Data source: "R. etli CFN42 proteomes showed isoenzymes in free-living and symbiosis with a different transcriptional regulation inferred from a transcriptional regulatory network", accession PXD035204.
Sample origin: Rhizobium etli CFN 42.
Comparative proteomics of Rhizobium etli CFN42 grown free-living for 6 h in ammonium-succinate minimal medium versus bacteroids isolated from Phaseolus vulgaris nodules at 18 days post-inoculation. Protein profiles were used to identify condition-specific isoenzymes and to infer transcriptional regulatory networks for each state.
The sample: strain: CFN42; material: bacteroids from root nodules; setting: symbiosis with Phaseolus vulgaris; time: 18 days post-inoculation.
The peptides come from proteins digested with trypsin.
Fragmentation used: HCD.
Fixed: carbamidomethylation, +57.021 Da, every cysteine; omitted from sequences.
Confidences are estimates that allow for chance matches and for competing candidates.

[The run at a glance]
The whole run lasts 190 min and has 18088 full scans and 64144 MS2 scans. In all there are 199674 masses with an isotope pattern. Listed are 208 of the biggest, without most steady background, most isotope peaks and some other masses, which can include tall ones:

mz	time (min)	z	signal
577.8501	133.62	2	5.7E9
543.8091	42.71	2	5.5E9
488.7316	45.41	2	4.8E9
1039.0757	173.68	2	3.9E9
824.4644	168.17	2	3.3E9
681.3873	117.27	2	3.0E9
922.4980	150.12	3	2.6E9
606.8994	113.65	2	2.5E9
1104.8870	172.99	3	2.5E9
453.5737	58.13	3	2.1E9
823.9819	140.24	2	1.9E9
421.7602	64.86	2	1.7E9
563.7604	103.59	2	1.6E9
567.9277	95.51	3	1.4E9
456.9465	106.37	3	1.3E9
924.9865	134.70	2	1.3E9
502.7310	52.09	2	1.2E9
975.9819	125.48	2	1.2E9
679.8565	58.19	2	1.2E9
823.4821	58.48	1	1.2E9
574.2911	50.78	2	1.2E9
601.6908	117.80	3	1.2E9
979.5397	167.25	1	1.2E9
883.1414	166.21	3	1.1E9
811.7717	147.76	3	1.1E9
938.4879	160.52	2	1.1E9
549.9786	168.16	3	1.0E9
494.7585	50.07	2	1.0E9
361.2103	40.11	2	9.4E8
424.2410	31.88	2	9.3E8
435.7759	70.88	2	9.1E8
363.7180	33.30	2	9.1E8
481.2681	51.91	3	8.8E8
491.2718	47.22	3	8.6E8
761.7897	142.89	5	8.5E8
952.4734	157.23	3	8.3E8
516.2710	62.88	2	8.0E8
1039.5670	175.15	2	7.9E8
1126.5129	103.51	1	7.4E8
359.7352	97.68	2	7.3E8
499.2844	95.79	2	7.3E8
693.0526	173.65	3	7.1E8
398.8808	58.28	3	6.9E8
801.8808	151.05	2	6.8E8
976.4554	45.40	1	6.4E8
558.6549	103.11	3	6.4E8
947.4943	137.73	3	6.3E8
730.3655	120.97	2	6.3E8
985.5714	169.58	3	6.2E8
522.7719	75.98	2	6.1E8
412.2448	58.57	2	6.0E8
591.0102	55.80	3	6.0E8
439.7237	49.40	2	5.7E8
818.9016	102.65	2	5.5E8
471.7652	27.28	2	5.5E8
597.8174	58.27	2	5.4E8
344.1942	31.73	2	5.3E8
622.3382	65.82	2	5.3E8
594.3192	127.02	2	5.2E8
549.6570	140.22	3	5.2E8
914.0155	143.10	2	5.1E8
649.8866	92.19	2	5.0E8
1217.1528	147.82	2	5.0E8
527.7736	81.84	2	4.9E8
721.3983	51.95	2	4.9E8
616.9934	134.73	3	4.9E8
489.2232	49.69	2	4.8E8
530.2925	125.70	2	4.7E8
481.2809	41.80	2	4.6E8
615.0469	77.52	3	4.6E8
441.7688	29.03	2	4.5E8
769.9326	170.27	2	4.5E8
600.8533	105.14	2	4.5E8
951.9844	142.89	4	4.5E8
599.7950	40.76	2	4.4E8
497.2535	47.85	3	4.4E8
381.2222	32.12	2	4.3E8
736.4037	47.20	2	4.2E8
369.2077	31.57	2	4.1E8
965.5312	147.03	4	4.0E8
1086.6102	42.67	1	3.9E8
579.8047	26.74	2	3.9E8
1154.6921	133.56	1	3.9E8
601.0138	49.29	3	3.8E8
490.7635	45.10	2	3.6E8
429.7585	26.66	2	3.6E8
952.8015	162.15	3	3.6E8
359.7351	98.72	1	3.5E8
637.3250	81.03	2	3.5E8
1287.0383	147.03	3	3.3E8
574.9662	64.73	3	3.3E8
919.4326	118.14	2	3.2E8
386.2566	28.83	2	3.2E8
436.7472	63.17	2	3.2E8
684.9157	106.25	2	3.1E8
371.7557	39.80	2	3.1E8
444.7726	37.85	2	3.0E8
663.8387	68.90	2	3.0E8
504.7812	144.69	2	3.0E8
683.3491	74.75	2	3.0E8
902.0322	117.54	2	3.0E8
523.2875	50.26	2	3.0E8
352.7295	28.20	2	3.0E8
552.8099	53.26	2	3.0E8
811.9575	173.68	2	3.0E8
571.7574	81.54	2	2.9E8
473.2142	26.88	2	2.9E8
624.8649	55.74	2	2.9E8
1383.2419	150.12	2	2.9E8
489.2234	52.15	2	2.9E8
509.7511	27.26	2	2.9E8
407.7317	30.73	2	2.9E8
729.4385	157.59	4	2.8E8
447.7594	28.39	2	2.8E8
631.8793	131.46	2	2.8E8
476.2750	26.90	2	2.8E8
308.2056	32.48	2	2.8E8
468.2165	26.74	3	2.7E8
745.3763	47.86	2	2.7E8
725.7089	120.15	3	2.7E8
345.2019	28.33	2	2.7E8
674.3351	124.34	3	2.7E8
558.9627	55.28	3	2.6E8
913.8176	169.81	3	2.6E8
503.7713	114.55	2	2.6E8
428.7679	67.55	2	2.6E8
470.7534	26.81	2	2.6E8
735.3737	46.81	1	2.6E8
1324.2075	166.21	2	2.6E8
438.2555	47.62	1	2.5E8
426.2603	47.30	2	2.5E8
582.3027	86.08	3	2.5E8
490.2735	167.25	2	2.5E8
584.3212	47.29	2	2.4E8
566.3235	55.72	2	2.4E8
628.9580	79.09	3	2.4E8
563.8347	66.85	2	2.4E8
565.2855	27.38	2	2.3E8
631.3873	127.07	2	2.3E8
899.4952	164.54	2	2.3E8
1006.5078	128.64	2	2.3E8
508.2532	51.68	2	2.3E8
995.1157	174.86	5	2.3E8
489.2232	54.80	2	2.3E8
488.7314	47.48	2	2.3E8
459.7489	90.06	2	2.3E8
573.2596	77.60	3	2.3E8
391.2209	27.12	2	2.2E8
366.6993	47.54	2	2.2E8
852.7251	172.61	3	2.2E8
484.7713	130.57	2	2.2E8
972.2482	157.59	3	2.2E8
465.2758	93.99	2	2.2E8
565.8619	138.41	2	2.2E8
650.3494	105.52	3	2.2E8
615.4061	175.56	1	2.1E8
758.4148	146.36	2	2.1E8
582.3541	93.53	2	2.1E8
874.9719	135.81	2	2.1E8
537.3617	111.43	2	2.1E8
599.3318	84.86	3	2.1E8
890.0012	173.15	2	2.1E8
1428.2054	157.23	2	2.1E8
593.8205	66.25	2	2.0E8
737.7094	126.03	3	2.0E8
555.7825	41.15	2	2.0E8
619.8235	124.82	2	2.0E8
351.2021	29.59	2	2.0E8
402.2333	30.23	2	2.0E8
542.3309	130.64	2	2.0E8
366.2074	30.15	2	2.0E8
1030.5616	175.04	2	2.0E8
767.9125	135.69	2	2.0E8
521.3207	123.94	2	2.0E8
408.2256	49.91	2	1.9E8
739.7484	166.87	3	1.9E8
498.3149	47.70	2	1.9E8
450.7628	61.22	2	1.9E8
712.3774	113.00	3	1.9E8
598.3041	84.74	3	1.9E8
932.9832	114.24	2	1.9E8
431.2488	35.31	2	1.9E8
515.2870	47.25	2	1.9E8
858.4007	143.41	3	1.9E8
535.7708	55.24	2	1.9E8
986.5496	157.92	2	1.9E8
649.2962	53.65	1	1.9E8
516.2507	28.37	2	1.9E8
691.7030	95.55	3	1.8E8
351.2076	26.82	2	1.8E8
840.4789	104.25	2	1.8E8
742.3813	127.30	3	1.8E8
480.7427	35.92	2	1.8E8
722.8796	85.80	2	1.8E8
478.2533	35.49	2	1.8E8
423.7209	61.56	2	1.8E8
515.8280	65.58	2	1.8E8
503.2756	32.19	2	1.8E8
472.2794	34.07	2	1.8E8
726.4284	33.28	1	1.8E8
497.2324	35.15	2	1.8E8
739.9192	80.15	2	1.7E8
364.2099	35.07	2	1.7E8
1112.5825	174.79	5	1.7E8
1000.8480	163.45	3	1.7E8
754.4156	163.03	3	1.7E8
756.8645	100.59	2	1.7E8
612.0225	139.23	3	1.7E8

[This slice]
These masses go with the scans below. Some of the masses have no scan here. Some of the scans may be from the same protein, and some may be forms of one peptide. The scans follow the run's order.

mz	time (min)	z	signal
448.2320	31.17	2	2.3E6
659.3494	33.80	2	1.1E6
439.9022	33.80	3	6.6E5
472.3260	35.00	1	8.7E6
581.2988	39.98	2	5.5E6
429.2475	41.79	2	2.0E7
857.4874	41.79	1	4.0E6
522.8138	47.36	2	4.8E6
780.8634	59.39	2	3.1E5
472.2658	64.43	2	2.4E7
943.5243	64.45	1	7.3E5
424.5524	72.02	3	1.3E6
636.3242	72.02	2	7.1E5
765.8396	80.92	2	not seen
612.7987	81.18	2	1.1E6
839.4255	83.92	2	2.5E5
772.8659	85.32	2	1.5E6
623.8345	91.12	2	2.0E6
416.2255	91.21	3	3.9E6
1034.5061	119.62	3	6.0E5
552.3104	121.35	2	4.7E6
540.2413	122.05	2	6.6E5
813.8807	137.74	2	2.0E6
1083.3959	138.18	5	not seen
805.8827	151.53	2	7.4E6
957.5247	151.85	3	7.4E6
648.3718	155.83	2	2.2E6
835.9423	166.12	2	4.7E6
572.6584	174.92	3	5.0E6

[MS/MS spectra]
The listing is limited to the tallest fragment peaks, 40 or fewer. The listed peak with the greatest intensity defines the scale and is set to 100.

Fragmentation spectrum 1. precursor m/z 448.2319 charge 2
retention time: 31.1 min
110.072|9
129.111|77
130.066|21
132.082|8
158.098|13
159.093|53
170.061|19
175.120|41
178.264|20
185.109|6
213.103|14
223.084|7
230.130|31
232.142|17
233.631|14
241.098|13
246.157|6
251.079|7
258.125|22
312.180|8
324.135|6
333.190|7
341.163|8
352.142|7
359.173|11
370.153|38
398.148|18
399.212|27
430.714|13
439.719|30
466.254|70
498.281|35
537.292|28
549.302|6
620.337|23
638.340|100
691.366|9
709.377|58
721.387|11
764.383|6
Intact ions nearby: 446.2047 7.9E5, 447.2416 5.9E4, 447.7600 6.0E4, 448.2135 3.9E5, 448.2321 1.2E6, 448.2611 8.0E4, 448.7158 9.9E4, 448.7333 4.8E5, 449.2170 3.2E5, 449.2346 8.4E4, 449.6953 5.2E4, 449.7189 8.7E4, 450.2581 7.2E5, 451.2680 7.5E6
Match: WATAPGHR (99%)
Source protein: Small ribosomal subunit protein bS1 (RHE_CH00891, Q2KBT4)
Ion assignments:
175.120: y_1
312.180: y_2
466.254: y_4
233.631: y_4 2+
537.292: y_5
638.340: y_6
709.377: y_7
258.125: b_2
359.173: b_3
691.366: y_7-H2O
341.163: b_3-H2O
230.130: a_2
439.719: p-NH3 2+
110.072: immonium H
159.093: immonium W

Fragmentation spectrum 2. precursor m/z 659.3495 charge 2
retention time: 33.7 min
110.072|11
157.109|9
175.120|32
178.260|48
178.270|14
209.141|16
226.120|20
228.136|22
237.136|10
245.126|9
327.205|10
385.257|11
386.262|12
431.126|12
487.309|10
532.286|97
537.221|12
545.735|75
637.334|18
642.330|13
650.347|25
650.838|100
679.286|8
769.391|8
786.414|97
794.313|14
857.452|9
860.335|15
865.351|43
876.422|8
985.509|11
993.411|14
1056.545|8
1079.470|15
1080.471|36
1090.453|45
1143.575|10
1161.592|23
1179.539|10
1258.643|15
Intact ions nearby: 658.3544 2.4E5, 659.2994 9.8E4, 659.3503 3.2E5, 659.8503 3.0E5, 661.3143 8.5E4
Match: RATISAADAQASR (99%)
Source protein: tRNA threonylcarbamoyladenosine biosynthesis protein TsaE (RHE_CH00029, Q2KE74)
Ion assignments:
175.120: y_1
532.286: y_5
876.422: y_9
1161.592: y_12
786.414: b_8
857.452: b_9
985.509: b_10
1056.545: b_11
1143.575: b_12
157.109: y_1-H2O
245.126: y_2-NH3
769.391: b_8-NH3
650.347: p-H2O 2+
650.838: p-NH3 2+

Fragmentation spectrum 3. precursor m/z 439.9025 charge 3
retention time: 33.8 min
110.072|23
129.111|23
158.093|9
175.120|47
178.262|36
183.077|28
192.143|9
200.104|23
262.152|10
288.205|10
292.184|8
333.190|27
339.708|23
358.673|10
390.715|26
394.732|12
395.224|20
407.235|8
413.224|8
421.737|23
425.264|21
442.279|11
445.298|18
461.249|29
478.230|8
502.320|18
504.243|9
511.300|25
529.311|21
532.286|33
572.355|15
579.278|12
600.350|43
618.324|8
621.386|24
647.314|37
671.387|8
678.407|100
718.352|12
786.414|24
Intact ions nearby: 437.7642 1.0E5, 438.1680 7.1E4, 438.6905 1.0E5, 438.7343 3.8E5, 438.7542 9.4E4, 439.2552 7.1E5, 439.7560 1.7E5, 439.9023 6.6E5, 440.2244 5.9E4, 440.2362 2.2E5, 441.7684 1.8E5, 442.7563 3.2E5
The same neutral mass as scan 2, at another charge and at about the same time. The peaks in common include that scan's b_8, y_1 and y_5.
Match: RATISAADAQASR (99%)
Source protein: tRNA threonylcarbamoyladenosine biosynthesis protein TsaE (RHE_CH00029, Q2KE74)
Ion assignments:
175.120: y_1
262.152: y_2
333.190: y_3
461.249: y_4
532.286: y_5
647.314: y_6
718.352: y_7
442.279: b_4
529.311: b_5
600.350: b_6
671.387: b_7
786.414: b_8
158.093: y_1-NH3
511.300: b_5-H2O
572.355: a_6
200.104: int AQ

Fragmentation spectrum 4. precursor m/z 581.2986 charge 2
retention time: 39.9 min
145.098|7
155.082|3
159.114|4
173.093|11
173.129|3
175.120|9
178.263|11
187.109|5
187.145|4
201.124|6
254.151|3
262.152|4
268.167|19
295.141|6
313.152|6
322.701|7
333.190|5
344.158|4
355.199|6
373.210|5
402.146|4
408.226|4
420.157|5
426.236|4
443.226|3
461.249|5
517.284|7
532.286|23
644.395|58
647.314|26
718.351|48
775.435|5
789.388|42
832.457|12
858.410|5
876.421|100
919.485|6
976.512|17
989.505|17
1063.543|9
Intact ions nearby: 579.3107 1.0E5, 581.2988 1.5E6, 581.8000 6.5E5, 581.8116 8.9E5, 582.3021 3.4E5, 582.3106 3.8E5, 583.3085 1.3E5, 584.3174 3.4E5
Relative to scan 2, this peptide measures about 156.10 Da lighter. Recurring here: that scan's y_1, y_5 and y_9.
Match: ATISAADAQASR (99%)
Source protein: tRNA threonylcarbamoyladenosine biosynthesis protein TsaE (RHE_CH00029, Q2KE74)
Ion assignments:
175.120: y_1
262.152: y_2
333.190: y_3
461.249: y_4
532.286: y_5
647.314: y_6
718.351: y_7
789.388: y_8
876.421: y_9
989.505: y_10
173.093: b_2
373.210: b_4
858.410: y_9-H2O
155.082: b_2-H2O
268.167: b_3-H2O
355.199: b_4-H2O
426.236: b_5-H2O
145.098: a_2
173.129: int IS-CO
201.124: int IS

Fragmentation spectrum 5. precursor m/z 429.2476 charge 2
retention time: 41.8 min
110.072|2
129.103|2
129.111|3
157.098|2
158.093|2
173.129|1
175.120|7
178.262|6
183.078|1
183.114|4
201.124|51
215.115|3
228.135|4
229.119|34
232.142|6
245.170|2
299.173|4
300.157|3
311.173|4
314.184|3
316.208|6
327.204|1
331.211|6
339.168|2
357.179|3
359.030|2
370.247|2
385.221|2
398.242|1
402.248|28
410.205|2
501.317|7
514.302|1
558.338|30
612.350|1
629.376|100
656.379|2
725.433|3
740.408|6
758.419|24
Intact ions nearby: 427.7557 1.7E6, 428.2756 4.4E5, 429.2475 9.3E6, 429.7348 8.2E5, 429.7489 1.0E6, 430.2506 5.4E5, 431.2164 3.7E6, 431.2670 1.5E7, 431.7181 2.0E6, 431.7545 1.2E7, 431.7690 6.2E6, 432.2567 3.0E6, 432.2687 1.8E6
Match: VEAGVAVGR (99%)
Source protein: Probable oxidoreductase protein (RHE_CH00013, Q2KE89)
Ion assignments:
175.120: y_1
232.142: y_2
331.211: y_3
402.248: y_4
501.317: y_5
558.338: y_6
629.376: y_7
758.419: y_8
229.119: b_2
300.157: b_3
357.179: b_4
158.093: y_1-NH3
215.115: y_2-NH3
314.184: y_3-NH3
385.221: y_4-NH3
612.350: y_7-NH3
740.408: y_8-H2O
339.168: b_4-H2O
201.124: a_2
129.103: int GV-CO
157.098: int GV
228.135: int AGV
299.173: int AGVA
327.204: int GVAV

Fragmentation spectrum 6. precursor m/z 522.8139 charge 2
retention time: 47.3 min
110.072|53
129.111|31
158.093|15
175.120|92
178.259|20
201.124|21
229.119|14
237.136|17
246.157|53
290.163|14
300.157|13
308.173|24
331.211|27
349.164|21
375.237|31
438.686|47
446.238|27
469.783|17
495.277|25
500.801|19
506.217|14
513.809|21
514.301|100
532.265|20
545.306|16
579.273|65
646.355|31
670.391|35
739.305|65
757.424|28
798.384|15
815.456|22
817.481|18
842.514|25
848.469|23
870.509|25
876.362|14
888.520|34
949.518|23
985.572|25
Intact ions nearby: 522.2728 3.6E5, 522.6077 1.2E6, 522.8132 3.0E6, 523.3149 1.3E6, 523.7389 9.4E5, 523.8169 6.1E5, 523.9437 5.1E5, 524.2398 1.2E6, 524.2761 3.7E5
Match: RATIVESIR (99%)
Source protein: Small ribosomal subunit protein bS1 (RHE_CH00891, Q2KBT4)
Ion assignments:
175.120: y_1
375.237: y_3
817.481: y_7
888.520: y_8
670.391: b_6
757.424: b_7
870.509: b_8
158.093: y_1-NH3
842.514: a_8
513.809: p-H2O 2+
514.301: p-NH3 2+
Probably mixed in: GLHCPFCR, 2+, precursor 523.74. Ions: b_3 308.173, y_4 579.273, y_5 739.305, y_6 876.362

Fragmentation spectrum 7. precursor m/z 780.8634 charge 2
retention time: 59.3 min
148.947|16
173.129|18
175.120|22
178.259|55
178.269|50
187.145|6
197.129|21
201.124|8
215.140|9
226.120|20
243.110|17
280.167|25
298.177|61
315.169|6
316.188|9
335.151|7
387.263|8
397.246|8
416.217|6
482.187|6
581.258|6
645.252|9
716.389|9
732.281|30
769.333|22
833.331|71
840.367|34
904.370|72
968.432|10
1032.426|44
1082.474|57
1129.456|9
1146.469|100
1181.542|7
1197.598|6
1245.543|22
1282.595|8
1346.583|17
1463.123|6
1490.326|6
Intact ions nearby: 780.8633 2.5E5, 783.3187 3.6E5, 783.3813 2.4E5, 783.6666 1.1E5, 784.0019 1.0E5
Match: ITTVNQATSYM(+15.99)CR (85%); or LTTVNQATSYM(+15.99)CR (15%)
Leucine and isoleucine cannot be told apart here.
Source protein: Extensin-like protein (NXC12_CH03190, A0AAN1BIQ6)
Ion assignments for the first candidate:
175.120: y_1
335.151: y_2
482.187: y_3
645.252: y_4
732.281: y_5
833.331: y_6
904.370: y_7
1032.426: y_8
1146.469: y_9
1245.543: y_10
1346.583: y_11
215.140: b_2
316.188: b_3
769.333: y_6-CH4SO
840.367: y_7-CH4SO
968.432: y_8-CH4SO
1082.474: y_9-CH4SO
1129.456: y_9-NH3
1181.542: y_10-CH4SO
1282.595: y_11-CH4SO
197.129: b_2-H2O
298.177: b_3-H2O
397.246: b_4-H2O
187.145: a_2
173.129: int TV-CO
201.124: int TV
243.110: int NQ
315.169: int TVN
416.217: int TTVN

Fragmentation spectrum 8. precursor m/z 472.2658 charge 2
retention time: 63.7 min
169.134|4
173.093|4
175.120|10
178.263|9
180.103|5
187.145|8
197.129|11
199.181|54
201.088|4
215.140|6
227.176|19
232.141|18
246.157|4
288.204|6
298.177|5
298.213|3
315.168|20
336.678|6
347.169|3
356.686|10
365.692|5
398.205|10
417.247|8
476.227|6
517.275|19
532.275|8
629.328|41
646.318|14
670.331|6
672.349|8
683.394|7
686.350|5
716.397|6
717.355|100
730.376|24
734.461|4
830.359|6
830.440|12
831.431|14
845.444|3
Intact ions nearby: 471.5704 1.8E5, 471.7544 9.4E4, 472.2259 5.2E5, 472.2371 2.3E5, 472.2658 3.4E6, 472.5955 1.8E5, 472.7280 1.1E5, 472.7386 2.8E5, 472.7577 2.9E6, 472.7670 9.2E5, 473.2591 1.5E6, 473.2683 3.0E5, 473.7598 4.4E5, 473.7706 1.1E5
Match: LIANIEDR (99%)
Source protein: Bifunctional uridylyltransferase/uridylyl-removing enzyme (glnD, B3PZC7)
Ion assignments:
175.120: y_1
532.275: y_4
646.318: y_5
717.355: y_6
830.440: y_7
227.176: b_2
298.213: b_3
199.181: a_2

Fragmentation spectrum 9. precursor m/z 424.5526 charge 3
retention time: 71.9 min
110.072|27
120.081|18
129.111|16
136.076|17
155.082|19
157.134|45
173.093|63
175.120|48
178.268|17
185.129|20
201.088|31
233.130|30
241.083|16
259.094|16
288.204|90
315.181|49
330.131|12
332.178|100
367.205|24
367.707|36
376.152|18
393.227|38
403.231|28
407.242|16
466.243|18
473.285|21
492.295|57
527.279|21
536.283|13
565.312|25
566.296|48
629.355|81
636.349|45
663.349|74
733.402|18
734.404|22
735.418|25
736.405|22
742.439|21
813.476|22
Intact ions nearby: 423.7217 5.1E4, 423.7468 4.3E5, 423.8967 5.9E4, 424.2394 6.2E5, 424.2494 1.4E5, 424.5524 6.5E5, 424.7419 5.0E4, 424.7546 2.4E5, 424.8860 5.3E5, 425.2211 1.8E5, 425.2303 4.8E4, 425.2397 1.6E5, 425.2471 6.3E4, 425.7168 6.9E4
Match: AEEEAIHVFAR (99%)
Source protein: Small ribosomal subunit protein bS1 (RHE_CH00891, Q2KBT4)
Ion assignments:
175.120: y_1
393.227: y_3
492.295: y_4
629.355: y_5
315.181: y_5 2+
742.439: y_6
813.476: y_7
407.242: y_7 2+
536.283: y_9 2+
201.088: b_2
330.131: b_3
527.279: y_9-H2O 2+
173.093: a_2
110.072: immonium H
120.081: immonium F

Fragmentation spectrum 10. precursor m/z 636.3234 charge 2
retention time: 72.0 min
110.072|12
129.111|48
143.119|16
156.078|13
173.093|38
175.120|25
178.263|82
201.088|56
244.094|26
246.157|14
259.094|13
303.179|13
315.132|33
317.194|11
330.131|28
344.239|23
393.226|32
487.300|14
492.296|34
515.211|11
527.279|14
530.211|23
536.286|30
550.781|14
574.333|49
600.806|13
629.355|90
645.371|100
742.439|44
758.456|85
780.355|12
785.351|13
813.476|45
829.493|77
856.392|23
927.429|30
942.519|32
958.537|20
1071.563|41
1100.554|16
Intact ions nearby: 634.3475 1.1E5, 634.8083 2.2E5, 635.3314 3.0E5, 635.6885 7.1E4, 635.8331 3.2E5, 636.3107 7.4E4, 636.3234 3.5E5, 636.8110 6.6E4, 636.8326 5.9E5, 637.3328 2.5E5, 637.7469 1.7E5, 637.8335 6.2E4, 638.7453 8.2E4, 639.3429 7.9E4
Same neutral mass as scan 9, in a different charge state and at about the same time. Shared peaks include scan 9's b_3, y_1, y_3, y_4, y_5, y_6, y_7 and y_9 2+.
Match: AEEEAIHVFAR (99%)
Source protein: Small ribosomal subunit protein bS1 (RHE_CH00891, Q2KBT4)
Ion assignments:
175.120: y_1
246.157: y_2
393.226: y_3
492.296: y_4
629.355: y_5
742.439: y_6
813.476: y_7
942.519: y_8
1071.563: y_9
536.286: y_9 2+
600.806: y_10 2+
201.088: b_2
330.131: b_3
530.211: b_5
780.355: b_7
527.279: y_9-H2O 2+
173.093: a_2
259.094: int EE
110.072: immonium H

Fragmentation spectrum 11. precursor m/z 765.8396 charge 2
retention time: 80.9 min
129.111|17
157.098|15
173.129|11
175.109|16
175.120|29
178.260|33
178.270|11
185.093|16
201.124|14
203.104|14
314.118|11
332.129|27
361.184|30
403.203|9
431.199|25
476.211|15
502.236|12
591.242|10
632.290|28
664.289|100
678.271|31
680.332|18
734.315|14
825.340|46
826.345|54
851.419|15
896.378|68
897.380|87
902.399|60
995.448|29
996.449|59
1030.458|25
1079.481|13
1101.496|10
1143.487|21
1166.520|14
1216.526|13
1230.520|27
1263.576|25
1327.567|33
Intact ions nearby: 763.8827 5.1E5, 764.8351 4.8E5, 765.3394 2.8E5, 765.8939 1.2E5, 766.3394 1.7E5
Match: no reliable match

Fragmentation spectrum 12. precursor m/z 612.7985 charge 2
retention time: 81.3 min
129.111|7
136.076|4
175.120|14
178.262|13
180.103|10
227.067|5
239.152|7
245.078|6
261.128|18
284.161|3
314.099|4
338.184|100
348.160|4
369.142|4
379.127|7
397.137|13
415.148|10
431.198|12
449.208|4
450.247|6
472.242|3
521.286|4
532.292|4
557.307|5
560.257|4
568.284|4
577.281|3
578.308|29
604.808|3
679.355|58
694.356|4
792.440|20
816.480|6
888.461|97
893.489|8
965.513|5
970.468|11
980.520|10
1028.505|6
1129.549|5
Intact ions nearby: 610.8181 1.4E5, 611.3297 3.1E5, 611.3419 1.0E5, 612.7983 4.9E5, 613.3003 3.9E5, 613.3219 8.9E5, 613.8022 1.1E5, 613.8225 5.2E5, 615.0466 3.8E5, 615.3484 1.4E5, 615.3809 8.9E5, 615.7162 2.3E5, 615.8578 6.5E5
Match: EDSTLTGAFQR (99%)
Source protein: Extensin-like protein (NXC12_CH03190, A0AAN1BIQ6)
Ion assignments:
175.120: y_1
450.247: y_3
521.286: y_4
578.308: y_5
679.355: y_6
792.440: y_7
893.489: y_8
980.520: y_9
245.078: b_2
227.067: b_2-H2O
314.099: b_3-H2O
415.148: b_4-H2O
Probably mixed in: VRFELQDYR, 2+, precursor 613.32. Ions: y_2 338.184, b_4 532.292, y_5 694.356, b_7 888.461, y_7 970.468

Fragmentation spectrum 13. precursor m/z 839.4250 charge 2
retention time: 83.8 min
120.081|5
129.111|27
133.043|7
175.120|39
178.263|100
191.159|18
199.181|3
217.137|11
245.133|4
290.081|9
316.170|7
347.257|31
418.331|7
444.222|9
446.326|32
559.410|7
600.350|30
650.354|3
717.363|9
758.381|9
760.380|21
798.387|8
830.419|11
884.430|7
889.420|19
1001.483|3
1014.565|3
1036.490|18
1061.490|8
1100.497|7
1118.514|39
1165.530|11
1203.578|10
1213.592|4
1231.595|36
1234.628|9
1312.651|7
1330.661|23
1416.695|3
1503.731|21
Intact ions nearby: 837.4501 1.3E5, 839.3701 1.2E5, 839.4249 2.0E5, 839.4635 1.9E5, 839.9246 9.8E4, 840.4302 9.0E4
Match: MIAAAYEIGASRPGDR (90%)
Source protein: Small ribosomal subunit protein bS1 (RHE_CH00891, Q2KBT4)
Ion assignments:
175.120: y_1
444.222: y_4
717.363: y_14 2+
245.133: b_2
316.170: b_3
1234.628: b_12
1503.731: b_15
798.387: y_8-NH3
1203.578: y_11-NH3
1416.695: y_14-NH3
217.137: a_2
830.419: p-H2O 2+

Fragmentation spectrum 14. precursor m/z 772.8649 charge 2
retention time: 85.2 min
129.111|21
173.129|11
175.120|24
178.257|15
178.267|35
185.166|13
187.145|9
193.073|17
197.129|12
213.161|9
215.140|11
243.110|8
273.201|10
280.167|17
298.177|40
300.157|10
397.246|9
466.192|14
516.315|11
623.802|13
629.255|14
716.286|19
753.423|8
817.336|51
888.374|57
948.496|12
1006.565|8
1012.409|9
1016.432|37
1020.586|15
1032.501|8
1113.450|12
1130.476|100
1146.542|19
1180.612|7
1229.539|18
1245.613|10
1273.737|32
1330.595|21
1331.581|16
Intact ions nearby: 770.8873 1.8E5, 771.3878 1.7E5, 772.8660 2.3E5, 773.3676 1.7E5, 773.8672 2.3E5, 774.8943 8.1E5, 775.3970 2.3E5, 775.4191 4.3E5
Compared with scan 7, the neutral mass is about 16.00 Da lighter. The peaks in common include that scan's b_2 and y_1. Moved by the same mass: scan 7's y_3 to 466.192, y_4 to 629.255, y_5 to 716.286, y_6 to 817.336, y_7 to 888.374.
Match: ITTVNQATSYMCR (85%); or LTTVNQATSYMCR (15%)
Leucine and isoleucine cannot be told apart here.
Source protein: Extensin-like protein (NXC12_CH03190, A0AAN1BIQ6)
Ion assignments for the first candidate:
175.120: y_1
466.192: y_3
629.255: y_4
716.286: y_5
817.336: y_6
888.374: y_7
1016.432: y_8
1130.476: y_9
1229.539: y_10
1330.595: y_11
215.140: b_2
1113.450: y_9-NH3
197.129: b_2-H2O
298.177: b_3-H2O
397.246: b_4-H2O
187.145: a_2
243.110: int NQ

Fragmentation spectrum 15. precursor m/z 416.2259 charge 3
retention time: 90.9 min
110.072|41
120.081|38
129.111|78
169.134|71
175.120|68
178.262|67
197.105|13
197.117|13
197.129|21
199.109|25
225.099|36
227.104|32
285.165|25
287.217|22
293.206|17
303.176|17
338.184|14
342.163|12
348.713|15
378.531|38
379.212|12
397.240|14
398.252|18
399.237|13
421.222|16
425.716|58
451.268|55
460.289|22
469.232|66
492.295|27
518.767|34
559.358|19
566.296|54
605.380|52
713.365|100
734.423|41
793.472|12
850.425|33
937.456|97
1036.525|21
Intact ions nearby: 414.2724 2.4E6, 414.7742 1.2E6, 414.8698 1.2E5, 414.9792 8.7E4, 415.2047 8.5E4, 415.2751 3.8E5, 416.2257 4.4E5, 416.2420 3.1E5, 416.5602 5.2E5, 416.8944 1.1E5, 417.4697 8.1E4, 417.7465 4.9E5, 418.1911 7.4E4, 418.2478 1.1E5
Match: IPVSHFDLYR (99%)
Source protein: tRNA threonylcarbamoyladenosine biosynthesis protein TsaE (RHE_CH00029, Q2KE74)
Ion assignments:
175.120: y_1
338.184: y_2
451.268: y_3
566.296: y_4
713.365: y_5
850.425: y_6
425.716: y_6 2+
937.456: y_7
469.232: y_7 2+
1036.525: y_8
518.767: y_8 2+
378.531: y_9 3+
169.134: int PV-CO
197.105: int SH-CO
197.129: int PV
225.099: int SH
421.222: int PVSH
110.072: immonium H
120.081: immonium F

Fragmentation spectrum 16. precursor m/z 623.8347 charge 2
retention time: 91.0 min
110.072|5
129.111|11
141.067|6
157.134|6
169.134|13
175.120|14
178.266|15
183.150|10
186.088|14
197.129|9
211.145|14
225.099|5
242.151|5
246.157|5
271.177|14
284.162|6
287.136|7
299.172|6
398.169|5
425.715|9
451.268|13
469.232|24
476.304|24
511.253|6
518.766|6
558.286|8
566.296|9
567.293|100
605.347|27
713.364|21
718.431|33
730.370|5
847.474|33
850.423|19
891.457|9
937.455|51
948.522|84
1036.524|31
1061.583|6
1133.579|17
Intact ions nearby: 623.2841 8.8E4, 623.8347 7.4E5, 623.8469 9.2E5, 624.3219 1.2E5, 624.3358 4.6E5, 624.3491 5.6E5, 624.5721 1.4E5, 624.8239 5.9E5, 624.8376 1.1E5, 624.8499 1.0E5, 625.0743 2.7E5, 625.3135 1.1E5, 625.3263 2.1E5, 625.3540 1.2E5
The same neutral mass as scan 15, in a different charge state and at about the same time. Recurring here: that scan's y_4, y_5, y_6, y_6 2+, y_7, y_7 2+, y_8 and y_8 2+.
Match: IPVSHFDLYR (99%)
Source protein: tRNA threonylcarbamoyladenosine biosynthesis protein TsaE (RHE_CH00029, Q2KE74)
Ion assignments:
175.120: y_1
451.268: y_3
566.296: y_4
713.364: y_5
850.423: y_6
425.715: y_6 2+
937.455: y_7
469.232: y_7 2+
1036.524: y_8
518.766: y_8 2+
1133.579: y_9
567.293: y_9 2+
211.145: b_2
558.286: y_9-H2O 2+
183.150: a_2
169.134: int PV-CO
197.129: int PV
225.099: int SH
284.162: int PVS
110.072: immonium H

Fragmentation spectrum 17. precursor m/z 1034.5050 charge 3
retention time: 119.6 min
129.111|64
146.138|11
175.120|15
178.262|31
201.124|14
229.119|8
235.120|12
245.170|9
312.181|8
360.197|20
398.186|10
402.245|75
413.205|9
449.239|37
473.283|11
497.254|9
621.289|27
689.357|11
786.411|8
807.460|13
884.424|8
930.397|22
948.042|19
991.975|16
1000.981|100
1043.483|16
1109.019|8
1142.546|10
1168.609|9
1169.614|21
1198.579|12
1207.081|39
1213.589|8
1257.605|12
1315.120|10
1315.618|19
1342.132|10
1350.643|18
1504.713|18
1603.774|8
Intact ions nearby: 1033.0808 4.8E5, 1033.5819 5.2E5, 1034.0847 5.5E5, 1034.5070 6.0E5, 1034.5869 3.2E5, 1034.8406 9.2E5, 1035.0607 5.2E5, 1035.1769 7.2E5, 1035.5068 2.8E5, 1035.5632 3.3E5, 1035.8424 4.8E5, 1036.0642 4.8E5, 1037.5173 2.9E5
Match: not identified

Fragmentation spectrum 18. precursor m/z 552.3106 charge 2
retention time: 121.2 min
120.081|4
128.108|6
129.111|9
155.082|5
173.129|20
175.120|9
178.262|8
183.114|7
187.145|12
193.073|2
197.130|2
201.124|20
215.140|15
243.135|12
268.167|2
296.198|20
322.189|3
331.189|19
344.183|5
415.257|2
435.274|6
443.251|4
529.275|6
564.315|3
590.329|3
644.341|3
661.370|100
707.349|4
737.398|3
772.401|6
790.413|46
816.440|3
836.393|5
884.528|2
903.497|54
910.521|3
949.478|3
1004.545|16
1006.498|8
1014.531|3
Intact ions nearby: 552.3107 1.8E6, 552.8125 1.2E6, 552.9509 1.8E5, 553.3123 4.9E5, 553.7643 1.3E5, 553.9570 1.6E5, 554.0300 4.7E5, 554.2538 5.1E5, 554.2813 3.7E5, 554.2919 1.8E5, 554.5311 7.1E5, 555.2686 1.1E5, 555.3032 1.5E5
Match: VTIEPELFR (99%)
Source protein: tRNA threonylcarbamoyladenosine biosynthesis protein TsaE (RHE_CH00029, Q2KE74)
Ion assignments:
175.120: y_1
322.189: y_2
435.274: y_3
564.315: y_4
661.370: y_5
331.189: y_5 2+
790.413: y_6
903.497: y_7
1004.545: y_8
201.124: b_2
443.251: b_4
644.341: y_5-NH3
772.401: y_6-H2O
183.114: b_2-H2O
296.198: b_3-H2O
173.129: a_2
415.257: a_4
187.145: int TI-CO
197.130: int TI-H2O
215.140: int TI
243.135: int IE
344.183: int TIE
120.081: immonium F

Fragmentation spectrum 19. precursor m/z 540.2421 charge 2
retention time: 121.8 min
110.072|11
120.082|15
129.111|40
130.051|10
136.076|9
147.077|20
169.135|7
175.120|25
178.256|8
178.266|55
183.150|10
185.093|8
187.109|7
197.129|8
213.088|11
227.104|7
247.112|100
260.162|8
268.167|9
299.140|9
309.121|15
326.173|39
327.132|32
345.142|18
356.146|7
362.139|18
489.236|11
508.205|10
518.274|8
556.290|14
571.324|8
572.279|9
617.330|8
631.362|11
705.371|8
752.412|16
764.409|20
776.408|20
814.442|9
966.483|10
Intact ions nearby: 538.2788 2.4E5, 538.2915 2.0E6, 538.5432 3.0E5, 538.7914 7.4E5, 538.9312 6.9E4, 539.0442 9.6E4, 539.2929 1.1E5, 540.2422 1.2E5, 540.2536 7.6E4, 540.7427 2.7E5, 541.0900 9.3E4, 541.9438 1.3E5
Match: ESQYPIDPM (99%)
Source protein: Probable oxidoreductase protein (RHE_CH00013, Q2KE89)
Ion assignments:
247.112: y_2
362.139: y_3
572.279: y_5
345.142: b_3
508.205: b_4
327.132: b_3-H2O
326.173: int PID
489.236: int YPID
136.076: immonium Y

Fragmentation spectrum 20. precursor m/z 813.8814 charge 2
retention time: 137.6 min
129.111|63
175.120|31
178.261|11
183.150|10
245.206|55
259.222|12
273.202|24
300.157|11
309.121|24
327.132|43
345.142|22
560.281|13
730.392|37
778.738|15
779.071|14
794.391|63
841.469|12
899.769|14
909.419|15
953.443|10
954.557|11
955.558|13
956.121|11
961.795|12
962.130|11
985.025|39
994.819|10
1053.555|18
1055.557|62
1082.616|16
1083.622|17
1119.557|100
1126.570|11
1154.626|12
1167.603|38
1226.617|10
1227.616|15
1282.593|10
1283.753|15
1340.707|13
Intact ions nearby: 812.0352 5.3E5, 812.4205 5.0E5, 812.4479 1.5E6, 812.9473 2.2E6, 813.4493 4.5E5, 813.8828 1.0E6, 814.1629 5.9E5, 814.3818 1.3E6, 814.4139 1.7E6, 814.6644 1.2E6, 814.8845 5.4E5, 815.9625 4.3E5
Compared with scan 19, the neutral mass is about 547.28 Da heavier. The peaks in common include scan 19's b_3. Shifted by that mass: scan 19's y_2 to 794.391 (y_6 here), y_3 to 909.419 (y_7 here), y_5 to 1119.557 (y_9 here).
Match: ESQYPIDPM(+15.99)FLDR (90%)
Source protein: Probable oxidoreductase protein (RHE_CH00013, Q2KE89)
Ion assignments:
175.120: y_1
794.391: y_6
909.419: y_7
1119.557: y_9
560.281: y_9 2+
345.142: b_3
730.392: y_6-CH4SO
1055.557: y_9-CH4SO
327.132: b_3-H2O

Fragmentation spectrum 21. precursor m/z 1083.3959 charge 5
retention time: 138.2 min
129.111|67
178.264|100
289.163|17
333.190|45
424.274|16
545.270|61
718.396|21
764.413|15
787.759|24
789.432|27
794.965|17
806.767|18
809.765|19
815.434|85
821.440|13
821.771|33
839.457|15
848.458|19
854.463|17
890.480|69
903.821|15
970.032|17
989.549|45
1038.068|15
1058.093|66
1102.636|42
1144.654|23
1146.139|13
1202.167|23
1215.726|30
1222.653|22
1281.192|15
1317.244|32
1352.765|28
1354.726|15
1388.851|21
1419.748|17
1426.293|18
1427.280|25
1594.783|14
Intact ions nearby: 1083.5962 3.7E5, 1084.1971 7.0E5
Match: unknown

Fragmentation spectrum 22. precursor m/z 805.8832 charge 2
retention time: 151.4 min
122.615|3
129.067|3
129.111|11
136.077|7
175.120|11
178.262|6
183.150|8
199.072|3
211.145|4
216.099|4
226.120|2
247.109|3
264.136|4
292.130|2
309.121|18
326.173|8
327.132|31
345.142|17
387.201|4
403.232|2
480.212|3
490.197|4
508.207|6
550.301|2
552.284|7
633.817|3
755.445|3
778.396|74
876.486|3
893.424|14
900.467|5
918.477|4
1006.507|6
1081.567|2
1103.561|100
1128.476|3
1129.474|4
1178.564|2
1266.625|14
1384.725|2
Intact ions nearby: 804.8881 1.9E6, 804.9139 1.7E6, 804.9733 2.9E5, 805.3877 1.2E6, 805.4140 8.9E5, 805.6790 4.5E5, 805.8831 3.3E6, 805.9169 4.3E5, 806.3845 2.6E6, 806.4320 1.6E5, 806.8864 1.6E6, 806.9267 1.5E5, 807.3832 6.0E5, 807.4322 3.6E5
Against scan 20, the neutral mass is about 16.00 Da lighter. Recurring here: that scan's b_3 and y_1. Shifted by that mass, divided by the ion's charge: scan 20's y_6 to 778.396, y_7 to 893.424, y_9 to 1103.561, y_9 2+ to 552.284.
Match: ESQYPIDPMFLDR (99%)
Source protein: Probable oxidoreductase protein (RHE_CH00013, Q2KE89)
Ion assignments:
175.120: y_1
403.232: y_3
550.301: y_4
778.396: y_6
893.424: y_7
1006.507: y_8
1103.561: y_9
552.284: y_9 2+
1266.625: y_10
633.817: y_10 2+
345.142: b_3
508.207: b_4
199.072: b_2-H2O
327.132: b_3-H2O
490.197: b_4-H2O
480.212: a_4
183.150: int PI-CO
211.145: int PI
216.099: int SQ
264.136: int QY-CO
292.130: int QY
326.173: int PID
136.077: immonium Y

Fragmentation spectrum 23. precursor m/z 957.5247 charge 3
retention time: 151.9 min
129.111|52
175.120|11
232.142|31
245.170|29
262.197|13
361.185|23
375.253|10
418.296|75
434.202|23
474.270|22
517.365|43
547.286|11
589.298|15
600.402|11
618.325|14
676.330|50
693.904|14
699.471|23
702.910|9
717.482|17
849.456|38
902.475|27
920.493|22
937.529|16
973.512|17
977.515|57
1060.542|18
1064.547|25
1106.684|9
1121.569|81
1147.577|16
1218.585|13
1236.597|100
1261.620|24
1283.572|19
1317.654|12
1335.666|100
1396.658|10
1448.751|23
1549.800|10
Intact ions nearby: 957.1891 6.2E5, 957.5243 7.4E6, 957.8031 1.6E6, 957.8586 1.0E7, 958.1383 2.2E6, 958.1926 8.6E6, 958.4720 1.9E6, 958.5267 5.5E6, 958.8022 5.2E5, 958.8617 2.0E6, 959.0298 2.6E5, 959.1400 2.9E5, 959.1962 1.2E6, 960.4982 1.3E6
Match: not identified

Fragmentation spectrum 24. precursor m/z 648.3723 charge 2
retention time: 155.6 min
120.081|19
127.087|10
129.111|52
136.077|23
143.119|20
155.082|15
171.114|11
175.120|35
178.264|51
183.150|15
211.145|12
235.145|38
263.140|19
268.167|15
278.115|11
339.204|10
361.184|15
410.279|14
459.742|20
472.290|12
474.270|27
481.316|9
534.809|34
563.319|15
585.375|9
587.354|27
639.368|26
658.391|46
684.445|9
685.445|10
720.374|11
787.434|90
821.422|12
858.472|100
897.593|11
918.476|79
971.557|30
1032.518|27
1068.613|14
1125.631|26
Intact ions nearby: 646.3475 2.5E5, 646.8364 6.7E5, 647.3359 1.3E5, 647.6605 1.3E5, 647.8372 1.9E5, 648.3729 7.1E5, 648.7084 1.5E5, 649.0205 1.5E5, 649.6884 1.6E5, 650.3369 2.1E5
Match: GLGPLAEAILADR (99%)
Source protein: Small ribosomal subunit protein bS1 (RHE_CH00891, Q2KBT4)
Ion assignments:
175.120: y_1
361.184: y_3
474.270: y_4
587.354: y_5
658.391: y_6
787.434: y_7
858.472: y_8
971.557: y_9
1068.613: y_10
534.809: y_10 2+
1125.631: y_11
563.319: y_11 2+
171.114: b_2
143.119: a_2
639.368: p-H2O 2+
127.087: int GP-CO
155.082: int GP
183.150: int PL-CO
211.145: int PL
268.167: int LGP
339.204: int GPLA

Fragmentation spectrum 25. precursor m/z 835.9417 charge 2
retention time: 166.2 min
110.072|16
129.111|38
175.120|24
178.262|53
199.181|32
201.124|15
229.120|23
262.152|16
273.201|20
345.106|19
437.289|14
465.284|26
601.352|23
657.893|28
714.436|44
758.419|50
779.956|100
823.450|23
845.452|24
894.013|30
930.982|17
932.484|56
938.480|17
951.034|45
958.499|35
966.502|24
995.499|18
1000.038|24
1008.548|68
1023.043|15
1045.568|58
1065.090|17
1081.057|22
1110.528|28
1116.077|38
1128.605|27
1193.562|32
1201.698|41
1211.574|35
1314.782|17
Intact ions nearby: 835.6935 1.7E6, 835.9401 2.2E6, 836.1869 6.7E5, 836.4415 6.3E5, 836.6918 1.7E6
Match: DIIAEGIAENADLLGR selected as M+1 (50%)
Source protein: Small ribosomal subunit protein bS1 (RHE_CH00891, Q2KBT4), if the peptide is right
Ion assignments:
175.120: y_1
758.419: y_7
958.499: y_9
1128.605: y_11
229.120: b_2
201.124: a_2

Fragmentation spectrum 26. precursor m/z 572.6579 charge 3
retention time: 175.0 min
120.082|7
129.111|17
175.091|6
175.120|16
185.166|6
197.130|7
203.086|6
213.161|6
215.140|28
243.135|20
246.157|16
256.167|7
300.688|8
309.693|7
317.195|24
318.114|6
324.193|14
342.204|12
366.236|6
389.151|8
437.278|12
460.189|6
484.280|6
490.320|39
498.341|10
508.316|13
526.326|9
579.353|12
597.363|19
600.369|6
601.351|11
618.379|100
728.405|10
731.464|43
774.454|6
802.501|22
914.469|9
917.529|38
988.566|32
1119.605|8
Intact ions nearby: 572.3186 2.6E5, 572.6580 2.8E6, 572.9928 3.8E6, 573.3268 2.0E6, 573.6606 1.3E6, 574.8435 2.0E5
Match: not identified

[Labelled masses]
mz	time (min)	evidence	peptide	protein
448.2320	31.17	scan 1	WATAPGHR	Small ribosomal subunit protein bS1 (Q2KBT4)
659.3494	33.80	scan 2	RATISAADAQASR	tRNA threonylcarbamoyladenosine biosynthesis protein TsaE (Q2KE74)
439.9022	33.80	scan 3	RATISAADAQASR	tRNA threonylcarbamoyladenosine biosynthesis protein TsaE (Q2KE74)
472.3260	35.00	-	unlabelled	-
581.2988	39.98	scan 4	ATISAADAQASR	tRNA threonylcarbamoyladenosine biosynthesis protein TsaE (Q2KE74)
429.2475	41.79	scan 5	VEAGVAVGR	Probable oxidoreductase protein (Q2KE89)
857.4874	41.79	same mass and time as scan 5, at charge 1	VEAGVAVGR	Probable oxidoreductase protein (Q2KE89)
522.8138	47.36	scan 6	RATIVESIR	Small ribosomal subunit protein bS1 (Q2KBT4)
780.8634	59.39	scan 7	ITTVNQATSYM(+15.99)CR	Extensin-like protein (A0AAN1BIQ6)
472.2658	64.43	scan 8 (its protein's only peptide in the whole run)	LIANIEDR	glnD (rests on one peptide)
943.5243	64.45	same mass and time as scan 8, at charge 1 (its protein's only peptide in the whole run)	LIANIEDR	glnD (rests on one peptide)
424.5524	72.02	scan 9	AEEEAIHVFAR	Small ribosomal subunit protein bS1 (Q2KBT4)
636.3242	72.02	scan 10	AEEEAIHVFAR	Small ribosomal subunit protein bS1 (Q2KBT4)
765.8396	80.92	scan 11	unlabelled	-
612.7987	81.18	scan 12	EDSTLTGAFQR	Extensin-like protein (A0AAN1BIQ6)
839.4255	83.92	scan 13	MIAAAYEIGASRPGDR	Small ribosomal subunit protein bS1 (Q2KBT4)
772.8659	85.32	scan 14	ITTVNQATSYMCR	Extensin-like protein (A0AAN1BIQ6)
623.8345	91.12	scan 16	IPVSHFDLYR	tRNA threonylcarbamoyladenosine biosynthesis protein TsaE (Q2KE74)
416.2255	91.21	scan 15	IPVSHFDLYR	tRNA threonylcarbamoyladenosine biosynthesis protein TsaE (Q2KE74)
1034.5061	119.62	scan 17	unlabelled	-
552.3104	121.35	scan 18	VTIEPELFR	tRNA threonylcarbamoyladenosine biosynthesis protein TsaE (Q2KE74)
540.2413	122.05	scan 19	ESQYPIDPM	Probable oxidoreductase protein (Q2KE89)
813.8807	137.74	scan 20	ESQYPIDPM(+15.99)FLDR	Probable oxidoreductase protein (Q2KE89)
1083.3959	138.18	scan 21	unlabelled	-
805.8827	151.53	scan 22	ESQYPIDPMFLDR	Probable oxidoreductase protein (Q2KE89)
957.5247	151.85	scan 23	unlabelled	-
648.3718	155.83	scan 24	GLGPLAEAILADR	Small ribosomal subunit protein bS1 (Q2KBT4)
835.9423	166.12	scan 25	DIIAEGIAENADLLGR selected as M+1 (uncertain)	Small ribosomal subunit protein bS1 (Q2KBT4), if the peptide is right
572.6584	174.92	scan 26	unlabelled	-

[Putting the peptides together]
- Scans 1, 6, 9, 10, 13 and 24: 5 peptides of Small ribosomal subunit protein bS1 (RHE_CH00891, Q2KBT4). These scans cover residues 72-80, 124-136, 215-222, 255-270 and 300-310 of its 769 residues. Scan 25 may belong here too.
- Scans 2, 3, 4, 15, 16 and 18: 4 peptides of tRNA threonylcarbamoyladenosine biosynthesis protein TsaE (RHE_CH00029, Q2KE74). These scans cover residues 78-87, 137-149 and 407-415 of its 504 residues.
- Scans 5, 19, 20 and 22: 3 peptides of Probable oxidoreductase protein (RHE_CH00013, Q2KE89). These scans cover residues 8-20 and 156-164 of its 199 residues.
- Scans 7, 12 and 14: 2 peptides of Extensin-like protein (NXC12_CH03190, A0AAN1BIQ6). These scans cover residues 219-231 and 270-280 of its 321 residues.